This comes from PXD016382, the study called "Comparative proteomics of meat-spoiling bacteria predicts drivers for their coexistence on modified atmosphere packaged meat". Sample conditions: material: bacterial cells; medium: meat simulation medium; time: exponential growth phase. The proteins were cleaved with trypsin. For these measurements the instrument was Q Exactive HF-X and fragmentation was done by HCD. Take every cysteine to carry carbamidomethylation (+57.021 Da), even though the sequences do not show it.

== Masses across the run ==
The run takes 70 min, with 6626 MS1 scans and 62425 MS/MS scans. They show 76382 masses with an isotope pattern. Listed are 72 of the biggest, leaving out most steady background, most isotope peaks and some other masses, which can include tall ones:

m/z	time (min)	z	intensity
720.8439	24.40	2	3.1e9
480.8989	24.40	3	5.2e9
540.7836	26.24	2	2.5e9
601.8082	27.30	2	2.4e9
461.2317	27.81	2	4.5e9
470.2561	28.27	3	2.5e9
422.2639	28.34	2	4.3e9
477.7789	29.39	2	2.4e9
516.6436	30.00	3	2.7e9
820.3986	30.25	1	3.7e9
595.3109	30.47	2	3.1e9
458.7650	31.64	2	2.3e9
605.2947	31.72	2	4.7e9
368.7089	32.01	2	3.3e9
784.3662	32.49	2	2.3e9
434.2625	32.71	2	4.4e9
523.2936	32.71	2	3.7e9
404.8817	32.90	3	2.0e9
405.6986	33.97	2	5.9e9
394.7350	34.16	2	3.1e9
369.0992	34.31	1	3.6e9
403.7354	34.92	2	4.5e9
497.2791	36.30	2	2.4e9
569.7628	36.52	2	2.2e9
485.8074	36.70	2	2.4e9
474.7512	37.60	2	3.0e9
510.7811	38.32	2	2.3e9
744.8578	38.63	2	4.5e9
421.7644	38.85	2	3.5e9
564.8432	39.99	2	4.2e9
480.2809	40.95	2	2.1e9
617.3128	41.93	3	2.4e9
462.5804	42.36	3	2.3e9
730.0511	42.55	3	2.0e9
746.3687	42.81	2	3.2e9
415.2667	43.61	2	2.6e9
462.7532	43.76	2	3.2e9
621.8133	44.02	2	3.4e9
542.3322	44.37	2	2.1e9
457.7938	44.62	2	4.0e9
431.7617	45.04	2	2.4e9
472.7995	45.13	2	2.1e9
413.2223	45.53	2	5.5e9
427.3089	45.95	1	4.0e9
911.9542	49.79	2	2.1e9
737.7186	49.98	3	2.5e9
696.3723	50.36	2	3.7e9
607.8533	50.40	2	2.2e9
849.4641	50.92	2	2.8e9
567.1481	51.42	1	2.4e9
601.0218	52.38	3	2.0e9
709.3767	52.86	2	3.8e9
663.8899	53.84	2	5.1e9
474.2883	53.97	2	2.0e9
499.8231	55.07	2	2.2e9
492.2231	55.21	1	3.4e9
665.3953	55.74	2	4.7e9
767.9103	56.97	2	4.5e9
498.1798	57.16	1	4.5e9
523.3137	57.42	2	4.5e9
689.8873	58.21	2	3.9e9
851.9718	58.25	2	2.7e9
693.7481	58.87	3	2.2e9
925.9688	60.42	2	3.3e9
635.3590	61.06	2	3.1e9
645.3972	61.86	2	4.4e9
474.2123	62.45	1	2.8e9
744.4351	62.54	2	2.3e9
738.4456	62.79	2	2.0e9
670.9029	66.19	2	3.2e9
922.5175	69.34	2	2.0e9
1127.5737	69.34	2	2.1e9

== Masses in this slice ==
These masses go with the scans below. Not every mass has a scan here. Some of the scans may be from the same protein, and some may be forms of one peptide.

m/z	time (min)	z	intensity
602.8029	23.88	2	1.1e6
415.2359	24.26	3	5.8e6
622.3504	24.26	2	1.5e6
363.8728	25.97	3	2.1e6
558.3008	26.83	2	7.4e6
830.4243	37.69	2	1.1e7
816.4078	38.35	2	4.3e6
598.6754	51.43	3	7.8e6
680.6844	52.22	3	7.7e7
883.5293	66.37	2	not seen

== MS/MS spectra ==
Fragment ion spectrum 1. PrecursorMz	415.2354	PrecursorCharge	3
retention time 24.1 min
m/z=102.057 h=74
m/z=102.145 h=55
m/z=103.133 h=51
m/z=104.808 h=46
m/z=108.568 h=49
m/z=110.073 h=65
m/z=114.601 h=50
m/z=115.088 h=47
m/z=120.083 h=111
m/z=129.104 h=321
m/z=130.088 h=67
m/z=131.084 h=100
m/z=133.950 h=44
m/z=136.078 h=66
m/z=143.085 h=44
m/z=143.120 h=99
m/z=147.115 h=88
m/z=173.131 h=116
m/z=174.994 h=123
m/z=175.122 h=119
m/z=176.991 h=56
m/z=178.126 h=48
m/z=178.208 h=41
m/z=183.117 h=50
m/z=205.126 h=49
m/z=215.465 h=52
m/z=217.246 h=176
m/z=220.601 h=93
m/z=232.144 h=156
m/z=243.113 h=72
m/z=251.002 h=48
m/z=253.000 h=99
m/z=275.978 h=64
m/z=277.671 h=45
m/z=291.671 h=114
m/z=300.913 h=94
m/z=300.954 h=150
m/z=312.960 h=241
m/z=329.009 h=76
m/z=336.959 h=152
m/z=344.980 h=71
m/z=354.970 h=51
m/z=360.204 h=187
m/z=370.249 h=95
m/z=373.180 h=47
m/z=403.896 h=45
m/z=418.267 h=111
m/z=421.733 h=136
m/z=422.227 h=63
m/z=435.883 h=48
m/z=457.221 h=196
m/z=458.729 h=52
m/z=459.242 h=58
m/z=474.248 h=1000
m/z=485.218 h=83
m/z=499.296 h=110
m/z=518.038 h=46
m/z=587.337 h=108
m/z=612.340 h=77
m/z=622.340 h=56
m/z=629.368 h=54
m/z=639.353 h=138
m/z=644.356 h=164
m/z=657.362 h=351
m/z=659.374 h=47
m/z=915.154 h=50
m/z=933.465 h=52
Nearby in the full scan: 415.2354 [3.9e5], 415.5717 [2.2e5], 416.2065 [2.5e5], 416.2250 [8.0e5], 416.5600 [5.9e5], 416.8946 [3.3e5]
Matches:
1. KVAAETGINQGR [very strong]
Ions assigned:
474.248,y4
657.362,b7
457.221,y4-NH3
360.204,y3
644.356,y6
232.144,y2
639.353,b7-H2O
175.122,y1
291.671,b6-H2O(2+)
499.296,b5
587.337,y5
370.249,b4
102.057,imm(E)
629.368,a7
373.180,AAET internal

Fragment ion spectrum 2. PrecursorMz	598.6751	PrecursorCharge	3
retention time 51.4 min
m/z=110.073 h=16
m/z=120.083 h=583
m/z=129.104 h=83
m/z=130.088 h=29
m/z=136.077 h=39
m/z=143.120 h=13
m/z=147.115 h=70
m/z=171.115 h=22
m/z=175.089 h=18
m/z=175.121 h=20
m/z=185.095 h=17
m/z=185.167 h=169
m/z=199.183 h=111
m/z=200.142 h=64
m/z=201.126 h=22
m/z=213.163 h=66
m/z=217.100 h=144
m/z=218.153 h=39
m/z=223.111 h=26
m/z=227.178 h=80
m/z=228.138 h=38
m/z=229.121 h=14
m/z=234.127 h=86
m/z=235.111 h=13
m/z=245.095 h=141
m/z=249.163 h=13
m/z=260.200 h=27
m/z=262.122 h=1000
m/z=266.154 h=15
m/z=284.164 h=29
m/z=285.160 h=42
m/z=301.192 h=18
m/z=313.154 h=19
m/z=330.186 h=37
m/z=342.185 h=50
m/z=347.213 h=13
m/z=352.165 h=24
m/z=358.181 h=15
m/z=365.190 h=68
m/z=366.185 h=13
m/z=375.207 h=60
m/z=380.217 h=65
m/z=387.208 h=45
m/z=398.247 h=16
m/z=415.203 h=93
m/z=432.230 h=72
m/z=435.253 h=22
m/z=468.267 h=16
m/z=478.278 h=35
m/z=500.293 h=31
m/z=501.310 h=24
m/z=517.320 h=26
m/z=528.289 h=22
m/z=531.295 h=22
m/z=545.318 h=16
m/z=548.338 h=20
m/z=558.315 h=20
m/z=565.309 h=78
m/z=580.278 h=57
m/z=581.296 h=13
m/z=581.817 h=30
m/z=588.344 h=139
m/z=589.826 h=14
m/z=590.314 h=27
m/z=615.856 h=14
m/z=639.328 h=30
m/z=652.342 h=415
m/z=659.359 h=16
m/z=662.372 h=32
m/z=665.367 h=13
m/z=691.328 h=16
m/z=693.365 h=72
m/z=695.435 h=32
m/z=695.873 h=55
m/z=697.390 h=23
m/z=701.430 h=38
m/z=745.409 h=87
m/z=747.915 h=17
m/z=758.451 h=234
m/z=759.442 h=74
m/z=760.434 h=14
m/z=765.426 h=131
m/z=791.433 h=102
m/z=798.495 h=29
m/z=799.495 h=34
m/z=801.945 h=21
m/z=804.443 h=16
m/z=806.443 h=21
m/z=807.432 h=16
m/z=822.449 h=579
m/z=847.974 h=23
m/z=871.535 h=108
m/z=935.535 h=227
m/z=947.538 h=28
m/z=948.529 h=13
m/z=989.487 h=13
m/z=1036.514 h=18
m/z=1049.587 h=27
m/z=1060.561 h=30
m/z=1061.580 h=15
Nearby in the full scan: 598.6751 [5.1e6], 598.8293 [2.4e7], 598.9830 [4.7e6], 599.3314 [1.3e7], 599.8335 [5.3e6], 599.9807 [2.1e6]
Matches:
1. VLSTYGLDKEDISILK [strong]
Ions assigned:
185.167,a2
791.433,y14(2+)
129.104,y1-H2O
147.115,y1
213.163,b2
136.077,imm(Y)
130.088,y1-NH3
260.200,y2
697.390,y12(2+)
847.974,y15(2+)
747.915,y13(2+)
615.856,y11(2+)
Probable co-eluting peptide: FNIGISSLM[Oxidation]AK (2+, m/z 598.83): y2 218.153, b2 262.122, y3 365.190, b3 375.207, b4 432.230, y4 478.278, b5 545.318, y5 565.309, y6 652.342, y7 765.426, y8 822.449, y9 935.535

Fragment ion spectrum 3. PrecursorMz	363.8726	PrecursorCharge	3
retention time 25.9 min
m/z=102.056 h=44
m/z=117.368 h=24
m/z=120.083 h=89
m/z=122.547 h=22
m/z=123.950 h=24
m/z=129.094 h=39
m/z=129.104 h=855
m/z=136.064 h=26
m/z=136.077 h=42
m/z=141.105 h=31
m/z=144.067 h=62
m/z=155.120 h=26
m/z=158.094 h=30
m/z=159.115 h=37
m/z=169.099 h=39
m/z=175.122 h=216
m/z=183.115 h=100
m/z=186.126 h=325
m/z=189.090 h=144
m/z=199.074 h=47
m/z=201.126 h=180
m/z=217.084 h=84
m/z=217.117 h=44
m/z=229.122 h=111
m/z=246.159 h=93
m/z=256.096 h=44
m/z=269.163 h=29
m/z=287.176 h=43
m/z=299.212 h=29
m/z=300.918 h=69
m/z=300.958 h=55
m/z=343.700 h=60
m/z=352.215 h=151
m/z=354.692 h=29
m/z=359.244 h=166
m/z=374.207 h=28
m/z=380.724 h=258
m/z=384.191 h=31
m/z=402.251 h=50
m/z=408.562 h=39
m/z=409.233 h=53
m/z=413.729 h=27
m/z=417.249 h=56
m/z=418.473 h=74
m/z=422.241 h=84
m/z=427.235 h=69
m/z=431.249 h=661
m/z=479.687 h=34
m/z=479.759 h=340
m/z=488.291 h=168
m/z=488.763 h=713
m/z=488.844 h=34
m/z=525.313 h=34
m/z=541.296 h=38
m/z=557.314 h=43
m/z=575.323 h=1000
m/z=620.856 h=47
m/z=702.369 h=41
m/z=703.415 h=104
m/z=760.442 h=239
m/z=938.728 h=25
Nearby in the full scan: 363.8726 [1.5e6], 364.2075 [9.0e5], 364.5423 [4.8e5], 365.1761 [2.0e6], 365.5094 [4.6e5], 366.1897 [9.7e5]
Matches:
1. IDTGKSEIAR [very strong]
Ions assigned:
575.323,y5
488.763,y9(2+)
431.249,y8(2+)
479.759,y9-H2O(2+)
186.126,GK internal
380.724,y7(2+)
760.442,y7
175.122,y1
201.126,a2
488.291,y4
359.244,y3
352.215,y6(2+)
189.090,DT-CO internal
229.122,b2
703.415,y6
246.159,y2
217.084,DT internal
422.241,y8-H2O(2+)
343.700,y6-NH3(2+)
199.074,DT-H2O internal
102.056,imm(E)
287.176,TGK internal
557.314,y5-H2O
158.094,y1-NH3
269.163,TGK-H2O internal
374.207,TGKS internal
413.729,b8-H2O(2+)

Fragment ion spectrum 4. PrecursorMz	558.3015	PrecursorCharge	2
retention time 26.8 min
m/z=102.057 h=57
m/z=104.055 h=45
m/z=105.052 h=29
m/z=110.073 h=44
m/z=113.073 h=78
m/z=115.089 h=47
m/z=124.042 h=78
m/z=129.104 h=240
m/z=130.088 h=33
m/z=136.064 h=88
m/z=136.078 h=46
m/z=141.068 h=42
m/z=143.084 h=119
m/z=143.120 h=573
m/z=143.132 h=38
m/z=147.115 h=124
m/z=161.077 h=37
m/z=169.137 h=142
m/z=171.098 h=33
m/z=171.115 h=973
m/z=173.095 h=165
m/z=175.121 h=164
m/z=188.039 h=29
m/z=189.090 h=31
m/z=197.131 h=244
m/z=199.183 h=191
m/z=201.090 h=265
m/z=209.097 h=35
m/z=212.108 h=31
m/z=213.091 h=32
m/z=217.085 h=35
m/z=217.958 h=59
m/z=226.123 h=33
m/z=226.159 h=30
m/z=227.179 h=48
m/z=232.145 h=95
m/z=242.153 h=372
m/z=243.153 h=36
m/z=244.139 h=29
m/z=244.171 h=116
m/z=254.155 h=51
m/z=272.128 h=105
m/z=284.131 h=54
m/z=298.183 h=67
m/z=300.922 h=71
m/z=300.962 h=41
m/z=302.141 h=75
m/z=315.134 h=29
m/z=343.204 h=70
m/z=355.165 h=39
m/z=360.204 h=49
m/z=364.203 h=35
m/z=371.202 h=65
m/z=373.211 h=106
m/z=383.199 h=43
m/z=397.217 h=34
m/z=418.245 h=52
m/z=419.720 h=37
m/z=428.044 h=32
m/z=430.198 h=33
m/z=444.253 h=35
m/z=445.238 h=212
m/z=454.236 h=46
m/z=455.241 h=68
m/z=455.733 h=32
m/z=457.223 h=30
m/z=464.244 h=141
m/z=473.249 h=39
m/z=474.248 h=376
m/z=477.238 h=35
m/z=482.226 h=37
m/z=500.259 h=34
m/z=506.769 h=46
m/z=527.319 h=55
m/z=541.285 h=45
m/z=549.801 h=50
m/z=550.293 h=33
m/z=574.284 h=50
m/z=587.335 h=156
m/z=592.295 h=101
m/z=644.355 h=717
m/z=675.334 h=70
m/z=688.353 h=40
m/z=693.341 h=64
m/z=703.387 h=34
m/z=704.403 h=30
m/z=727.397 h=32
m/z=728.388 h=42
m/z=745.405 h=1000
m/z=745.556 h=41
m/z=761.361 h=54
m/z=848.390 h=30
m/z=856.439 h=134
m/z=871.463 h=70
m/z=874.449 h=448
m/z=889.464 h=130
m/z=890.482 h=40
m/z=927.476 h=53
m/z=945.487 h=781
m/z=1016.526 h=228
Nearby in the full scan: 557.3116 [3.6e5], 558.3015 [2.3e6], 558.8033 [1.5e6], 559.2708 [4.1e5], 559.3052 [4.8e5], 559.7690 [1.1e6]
Relative to scan 1, the neutral mass is about 128.10 Da lighter. Shared peaks include that scan's y1, y2, y3, y4, y5 and y6. Shifted by that mass: scan 1's b4 to 242.153 (b3 here), b5 to 371.202 (b4 here).
Matches:
1. VAAETGINQGR [very strong]
Ions assigned:
745.405,y7
171.115,b2
945.487,y9
644.355,y6
143.120,a2
874.449,y8
474.248,y4
242.153,b3
201.090,AE internal
1016.526,y10
173.095,AE-CO internal
175.121,y1
587.335,y5
464.244,y9-H2O(2+)
856.439,y8-H2O
143.084,AA internal
272.128,AAE internal
232.145,y2
302.141,AET internal
343.204,a4
371.202,b4
102.057,imm(E)
927.476,y9-H2O
360.204,y3
115.089,AA-CO internal
454.236,b5-H2O
473.249,y9(2+)
364.203,y7-H2O(2+)
727.397,y7-H2O
457.223,y4-NH3

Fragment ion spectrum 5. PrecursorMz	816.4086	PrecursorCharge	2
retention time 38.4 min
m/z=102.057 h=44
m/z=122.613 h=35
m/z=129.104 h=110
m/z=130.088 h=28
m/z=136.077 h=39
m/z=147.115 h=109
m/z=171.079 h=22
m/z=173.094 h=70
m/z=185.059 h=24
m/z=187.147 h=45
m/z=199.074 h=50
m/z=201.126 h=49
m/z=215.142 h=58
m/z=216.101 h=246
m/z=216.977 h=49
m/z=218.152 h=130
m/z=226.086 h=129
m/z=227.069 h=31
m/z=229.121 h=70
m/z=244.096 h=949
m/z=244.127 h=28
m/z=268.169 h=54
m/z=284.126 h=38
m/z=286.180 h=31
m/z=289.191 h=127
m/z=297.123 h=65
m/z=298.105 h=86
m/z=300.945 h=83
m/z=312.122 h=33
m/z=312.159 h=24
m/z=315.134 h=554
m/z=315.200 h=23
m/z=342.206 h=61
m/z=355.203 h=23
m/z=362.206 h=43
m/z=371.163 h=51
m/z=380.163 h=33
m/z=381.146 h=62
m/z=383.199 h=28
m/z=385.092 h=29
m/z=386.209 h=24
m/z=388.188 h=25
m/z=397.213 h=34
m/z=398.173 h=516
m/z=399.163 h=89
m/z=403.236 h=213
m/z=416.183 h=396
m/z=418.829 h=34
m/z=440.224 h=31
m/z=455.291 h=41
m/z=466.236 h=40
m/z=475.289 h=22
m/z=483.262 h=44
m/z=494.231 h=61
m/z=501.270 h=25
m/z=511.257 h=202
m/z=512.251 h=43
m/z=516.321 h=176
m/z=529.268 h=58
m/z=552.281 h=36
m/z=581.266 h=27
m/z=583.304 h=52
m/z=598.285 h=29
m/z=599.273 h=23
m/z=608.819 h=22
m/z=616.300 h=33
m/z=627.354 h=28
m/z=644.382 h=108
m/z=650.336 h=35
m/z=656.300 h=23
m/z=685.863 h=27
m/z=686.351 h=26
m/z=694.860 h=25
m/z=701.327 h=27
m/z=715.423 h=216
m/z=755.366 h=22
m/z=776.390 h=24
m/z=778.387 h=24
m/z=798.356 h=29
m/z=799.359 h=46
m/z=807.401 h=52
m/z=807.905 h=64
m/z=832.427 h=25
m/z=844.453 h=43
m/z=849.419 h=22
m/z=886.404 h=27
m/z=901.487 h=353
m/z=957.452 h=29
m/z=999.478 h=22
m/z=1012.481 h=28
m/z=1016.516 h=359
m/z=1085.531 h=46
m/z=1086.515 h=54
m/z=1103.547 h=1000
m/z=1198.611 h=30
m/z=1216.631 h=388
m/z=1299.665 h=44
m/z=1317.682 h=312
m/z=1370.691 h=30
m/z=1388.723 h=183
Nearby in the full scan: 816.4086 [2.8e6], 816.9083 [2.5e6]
Matches:
1. NEATLSDGEAQLNAAK [very strong]
Ions assigned:
1103.547,y11
244.096,b2
315.134,b3
398.173,b4-H2O
416.183,b4
1216.631,y12
1016.516,y10
901.487,y9
1317.682,y13
216.101,a2
715.423,y7
403.236,y4
511.257,b5-H2O
1388.723,y14
516.321,y5
218.152,y2
226.086,b2-H2O
289.191,y3
129.104,y1-H2O
147.115,y1
644.382,y6
298.105,b3-NH3
173.094,AT internal
297.123,b3-H2O
807.905,p-H2O(2+) isotope
529.268,b5
215.142,TL internal
1086.515,y11-NH3
268.169,ATL-H2O internal
807.401,p-H2O(2+)
201.126,y2-NH3
1085.531,y11-H2O
187.147,TL-CO internal
102.057,imm(E)
1299.665,y13-H2O
552.281,y11(2+)
650.336,y13-H2O(2+)
616.300,b6
227.069,b2-NH3
286.180,ATL internal
1198.611,y12-H2O
598.285,b6-H2O
130.088,y1-NH3
627.354,y6-NH3
685.863,y14-H2O(2+)
686.351,y14-NH3(2+)
501.270,a5
388.188,a4
694.860,y14(2+)
386.209,y4-NH3
599.273,b6-NH3
608.819,y12(2+)
999.478,y10-NH3

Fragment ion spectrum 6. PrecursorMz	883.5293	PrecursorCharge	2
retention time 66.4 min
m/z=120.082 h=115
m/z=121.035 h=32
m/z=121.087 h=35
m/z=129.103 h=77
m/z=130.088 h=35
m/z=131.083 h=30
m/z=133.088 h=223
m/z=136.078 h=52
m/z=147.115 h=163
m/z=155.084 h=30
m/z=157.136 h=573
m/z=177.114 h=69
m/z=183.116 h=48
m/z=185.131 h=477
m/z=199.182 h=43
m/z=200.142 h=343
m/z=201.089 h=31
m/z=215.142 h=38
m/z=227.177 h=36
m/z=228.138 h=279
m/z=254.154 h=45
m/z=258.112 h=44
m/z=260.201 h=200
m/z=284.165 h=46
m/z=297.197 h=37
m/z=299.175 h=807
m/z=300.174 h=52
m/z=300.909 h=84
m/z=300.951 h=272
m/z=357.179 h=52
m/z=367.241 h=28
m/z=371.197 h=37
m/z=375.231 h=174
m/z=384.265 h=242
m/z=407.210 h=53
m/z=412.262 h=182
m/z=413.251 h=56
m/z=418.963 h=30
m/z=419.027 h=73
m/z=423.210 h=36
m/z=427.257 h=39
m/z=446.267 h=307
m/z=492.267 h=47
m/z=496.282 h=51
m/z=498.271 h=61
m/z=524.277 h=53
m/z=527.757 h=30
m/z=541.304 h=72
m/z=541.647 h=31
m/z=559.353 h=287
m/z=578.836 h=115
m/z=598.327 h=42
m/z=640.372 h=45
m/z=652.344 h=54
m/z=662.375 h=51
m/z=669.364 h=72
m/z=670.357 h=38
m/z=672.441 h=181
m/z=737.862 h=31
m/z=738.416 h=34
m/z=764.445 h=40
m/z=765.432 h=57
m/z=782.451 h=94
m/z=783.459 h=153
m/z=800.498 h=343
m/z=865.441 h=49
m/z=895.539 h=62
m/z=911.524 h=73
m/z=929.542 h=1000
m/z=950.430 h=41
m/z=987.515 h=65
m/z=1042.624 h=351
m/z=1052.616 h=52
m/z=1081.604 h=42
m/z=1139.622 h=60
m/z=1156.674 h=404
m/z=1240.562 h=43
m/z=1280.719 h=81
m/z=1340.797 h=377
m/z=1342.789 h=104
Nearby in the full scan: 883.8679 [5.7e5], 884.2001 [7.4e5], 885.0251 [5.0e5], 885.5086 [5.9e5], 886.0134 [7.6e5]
Matches: none found

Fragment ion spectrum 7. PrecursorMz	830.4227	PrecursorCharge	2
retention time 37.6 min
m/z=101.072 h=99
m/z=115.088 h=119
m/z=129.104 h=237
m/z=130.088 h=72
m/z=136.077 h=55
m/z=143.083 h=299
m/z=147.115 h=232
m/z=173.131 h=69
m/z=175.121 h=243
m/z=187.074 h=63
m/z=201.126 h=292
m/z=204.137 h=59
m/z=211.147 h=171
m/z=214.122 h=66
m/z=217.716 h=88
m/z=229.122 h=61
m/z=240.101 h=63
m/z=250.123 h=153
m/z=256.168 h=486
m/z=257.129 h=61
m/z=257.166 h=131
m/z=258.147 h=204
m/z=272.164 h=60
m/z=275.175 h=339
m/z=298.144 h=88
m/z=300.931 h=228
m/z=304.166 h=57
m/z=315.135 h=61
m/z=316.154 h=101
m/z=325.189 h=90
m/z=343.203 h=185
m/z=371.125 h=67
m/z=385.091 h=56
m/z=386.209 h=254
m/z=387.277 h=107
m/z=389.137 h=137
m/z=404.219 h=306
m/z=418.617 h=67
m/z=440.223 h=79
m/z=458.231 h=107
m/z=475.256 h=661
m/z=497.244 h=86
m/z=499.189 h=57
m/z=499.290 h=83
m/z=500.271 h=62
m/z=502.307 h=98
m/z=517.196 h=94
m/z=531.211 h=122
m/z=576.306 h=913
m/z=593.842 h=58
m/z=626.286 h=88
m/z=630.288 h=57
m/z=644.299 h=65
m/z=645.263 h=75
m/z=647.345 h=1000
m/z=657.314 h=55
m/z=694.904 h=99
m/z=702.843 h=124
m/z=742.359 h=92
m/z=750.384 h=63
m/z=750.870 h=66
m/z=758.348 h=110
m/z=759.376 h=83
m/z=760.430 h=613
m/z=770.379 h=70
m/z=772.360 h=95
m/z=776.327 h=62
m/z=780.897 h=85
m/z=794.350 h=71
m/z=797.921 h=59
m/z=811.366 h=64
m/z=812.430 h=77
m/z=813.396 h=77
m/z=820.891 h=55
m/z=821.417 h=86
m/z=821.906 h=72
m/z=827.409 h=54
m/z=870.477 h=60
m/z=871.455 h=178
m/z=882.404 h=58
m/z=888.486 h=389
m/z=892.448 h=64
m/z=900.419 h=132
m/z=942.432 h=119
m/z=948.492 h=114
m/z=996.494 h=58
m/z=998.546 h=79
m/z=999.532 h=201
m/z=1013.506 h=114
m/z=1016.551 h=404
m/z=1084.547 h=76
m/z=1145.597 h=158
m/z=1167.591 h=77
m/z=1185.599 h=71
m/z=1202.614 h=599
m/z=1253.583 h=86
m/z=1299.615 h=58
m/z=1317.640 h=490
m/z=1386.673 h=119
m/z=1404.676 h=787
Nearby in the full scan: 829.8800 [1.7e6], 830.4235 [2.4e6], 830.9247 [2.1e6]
Matches:
1. AAISDGEQQLATAEQK [very strong]
Ions assigned:
647.345,y6
576.306,y5
1404.676,y13
475.256,y4
760.430,y7
1202.614,y11
1317.640,y12
256.168,b3
1016.551,y9
888.486,y8
275.175,y2
404.219,y3
143.083,b2
201.126,IS internal
386.209,y3-H2O
129.104,y1-H2O
147.115,y1
258.147,y2-NH3
999.532,y9-NH3
343.203,b4
871.455,y8-NH3
1145.597,y10
389.137,SDGE internal
900.419,b9
257.166,y2-H2O
702.843,y13(2+)
1386.673,y13-H2O
115.088,a2
1013.506,b10
458.231,b5
316.154,ISD internal
101.072,imm(Q)
772.360,b8
325.189,b4-H2O
298.144,ISD-H2O internal
626.286,b7-H2O
497.244,b6-H2O
821.417,p-H2O(2+)
759.376,y14(2+)
998.546,y9-H2O
440.223,b5-H2O
1167.591,b12-H2O
1084.547,b11
130.088,y1-NH3
821.906,p-NH3(2+)
1185.599,b12
173.131,IS-CO internal
750.870,y14-NH3(2+)
644.299,b7
187.074,GE internal
750.384,y14-H2O(2+)
500.271,y9-NH3(2+)
257.129,QQ internal
315.135,GEQ internal
272.164,AIS internal
870.477,y8-H2O
882.404,b9-H2O

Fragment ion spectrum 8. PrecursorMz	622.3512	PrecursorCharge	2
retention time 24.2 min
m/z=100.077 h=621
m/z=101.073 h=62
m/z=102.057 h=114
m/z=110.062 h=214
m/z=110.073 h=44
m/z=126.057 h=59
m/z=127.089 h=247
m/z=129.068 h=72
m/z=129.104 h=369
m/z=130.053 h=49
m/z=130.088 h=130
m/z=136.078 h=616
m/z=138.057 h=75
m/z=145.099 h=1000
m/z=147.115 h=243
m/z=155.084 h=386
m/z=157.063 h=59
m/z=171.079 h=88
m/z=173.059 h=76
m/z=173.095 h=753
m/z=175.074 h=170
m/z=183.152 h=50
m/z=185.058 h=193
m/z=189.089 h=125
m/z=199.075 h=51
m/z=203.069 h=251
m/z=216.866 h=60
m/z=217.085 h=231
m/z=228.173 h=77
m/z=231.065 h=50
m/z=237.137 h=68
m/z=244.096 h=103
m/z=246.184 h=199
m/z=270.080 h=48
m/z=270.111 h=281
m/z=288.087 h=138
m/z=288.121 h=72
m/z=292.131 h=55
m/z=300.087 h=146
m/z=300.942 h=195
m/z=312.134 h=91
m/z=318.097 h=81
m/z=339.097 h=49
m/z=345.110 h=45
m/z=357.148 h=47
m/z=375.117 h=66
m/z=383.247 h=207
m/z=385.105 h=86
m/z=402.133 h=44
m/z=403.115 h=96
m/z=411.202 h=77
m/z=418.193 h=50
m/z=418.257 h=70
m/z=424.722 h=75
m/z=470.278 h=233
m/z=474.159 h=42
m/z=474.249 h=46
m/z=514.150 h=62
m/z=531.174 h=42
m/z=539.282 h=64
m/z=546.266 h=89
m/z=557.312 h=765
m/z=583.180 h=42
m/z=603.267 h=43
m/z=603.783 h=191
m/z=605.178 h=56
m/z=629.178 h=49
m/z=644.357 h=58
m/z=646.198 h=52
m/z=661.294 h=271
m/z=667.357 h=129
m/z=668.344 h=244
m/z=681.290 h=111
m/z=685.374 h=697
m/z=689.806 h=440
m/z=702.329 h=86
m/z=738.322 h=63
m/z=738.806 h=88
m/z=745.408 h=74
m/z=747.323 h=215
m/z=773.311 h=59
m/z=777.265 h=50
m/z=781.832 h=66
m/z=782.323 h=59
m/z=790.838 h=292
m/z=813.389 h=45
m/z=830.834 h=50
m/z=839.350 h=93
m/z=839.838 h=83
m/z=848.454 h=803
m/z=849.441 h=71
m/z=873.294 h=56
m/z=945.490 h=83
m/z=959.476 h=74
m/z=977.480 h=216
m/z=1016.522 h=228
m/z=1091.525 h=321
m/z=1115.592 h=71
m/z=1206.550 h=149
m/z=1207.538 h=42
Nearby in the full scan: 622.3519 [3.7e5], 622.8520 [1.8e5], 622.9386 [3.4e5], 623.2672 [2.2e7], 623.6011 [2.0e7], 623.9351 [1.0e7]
Relative to scan 4, the neutral mass is about 128.10 Da heavier. The peaks in common include scan 4's y4, y6, y7, y9 and y10.
Matches:
1. KVAAETGINQGR [strong]
Ions assigned:
1016.522,y10
102.057,imm(E)
945.490,y9
228.173,b2
745.408,y7
1115.592,y11
101.073,imm(Q)
644.357,y6
474.249,y4
Probable co-eluting peptide: ATDSDGNDNEYQSSHVK (3+, m/z 622.94): y1 147.115, b2 173.095, y2 246.184, b3 288.121, y3 383.247, y4 470.278, y5 557.312, y6 685.374, y8 977.480, y9 1091.525, y10 1206.550

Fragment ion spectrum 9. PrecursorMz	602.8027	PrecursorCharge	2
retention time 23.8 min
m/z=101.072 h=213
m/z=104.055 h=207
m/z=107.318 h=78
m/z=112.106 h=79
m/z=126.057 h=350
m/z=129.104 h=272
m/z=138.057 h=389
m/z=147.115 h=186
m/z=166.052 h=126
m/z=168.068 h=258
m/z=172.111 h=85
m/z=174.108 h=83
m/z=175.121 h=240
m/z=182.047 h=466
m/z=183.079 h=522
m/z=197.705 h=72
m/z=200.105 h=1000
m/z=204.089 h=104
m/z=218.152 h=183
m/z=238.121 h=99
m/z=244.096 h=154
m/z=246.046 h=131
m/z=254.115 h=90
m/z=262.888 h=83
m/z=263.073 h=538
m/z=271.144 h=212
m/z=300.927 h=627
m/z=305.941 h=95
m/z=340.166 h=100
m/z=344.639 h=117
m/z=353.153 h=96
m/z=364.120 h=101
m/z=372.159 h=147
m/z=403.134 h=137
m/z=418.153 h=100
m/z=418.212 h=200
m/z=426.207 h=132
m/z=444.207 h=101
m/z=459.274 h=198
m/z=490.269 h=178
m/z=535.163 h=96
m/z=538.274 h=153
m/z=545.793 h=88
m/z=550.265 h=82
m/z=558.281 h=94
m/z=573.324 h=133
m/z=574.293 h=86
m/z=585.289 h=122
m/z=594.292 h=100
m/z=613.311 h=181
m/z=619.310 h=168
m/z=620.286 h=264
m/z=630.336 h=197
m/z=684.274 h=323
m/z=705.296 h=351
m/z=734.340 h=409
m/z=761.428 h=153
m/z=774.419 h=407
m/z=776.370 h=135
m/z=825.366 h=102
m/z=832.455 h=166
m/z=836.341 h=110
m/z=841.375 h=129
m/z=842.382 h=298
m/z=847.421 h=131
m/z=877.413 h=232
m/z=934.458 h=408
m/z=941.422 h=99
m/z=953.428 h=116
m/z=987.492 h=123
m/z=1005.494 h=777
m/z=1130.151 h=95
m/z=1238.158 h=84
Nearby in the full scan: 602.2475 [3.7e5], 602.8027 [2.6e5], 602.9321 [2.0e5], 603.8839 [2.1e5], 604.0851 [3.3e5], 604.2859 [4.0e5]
Matches:
1. AQASIDENQTK [very strong]
Ions assigned:
200.105,b2
1005.494,y9
183.079,b2-NH3
734.340,y6
934.458,y8
129.104,y1-H2O
101.072,imm(Q)
271.144,b3
147.115,y1
490.269,y4
619.310,y5
372.159,ENQ internal
847.421,y7
987.492,y9-H2O
340.166,b4-H2O
594.292,p-NH3(2+)
558.281,y10-H2O(2+)
254.115,b3-NH3
172.111,a2

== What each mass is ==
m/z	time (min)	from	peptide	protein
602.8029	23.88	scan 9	AQASIDENQTK	FtsX-like permease family protein (A0AAW9K4I5)
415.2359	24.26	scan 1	KVAAETGINQGR	FtsX-like permease family protein (A0AAW9K4I5)
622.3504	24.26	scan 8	KVAAETGINQGR	FtsX-like permease family protein (A0AAW9K4I5)
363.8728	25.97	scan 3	IDTGKSEIAR	FtsX-like permease family protein (A0AAW9K4I5)
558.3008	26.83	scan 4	VAAETGINQGR	FtsX-like permease family protein (A0AAW9K4I5)
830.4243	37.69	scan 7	AAISDGEQQLATAEQK	FtsX-like permease family protein (A0AAW9K4I5)
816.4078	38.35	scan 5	NEATLSDGEAQLNAAK	FtsX-like permease family protein (A0AAW9K4I5)
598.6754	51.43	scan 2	VLSTYGLDKEDISILK	FtsX-like permease family protein (A0AAW9K4I5)
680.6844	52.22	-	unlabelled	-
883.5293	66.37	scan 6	unlabelled	-

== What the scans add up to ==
- Scans 1, 2, 3, 4, 5, 7, 8 and 9: 7 peptides of FtsX-like permease family protein (RAK27_01070, A0AAW9K4I5). These scans cover residues 63-78, 277-292, 314-350 and 357-368 of its 1101 residues.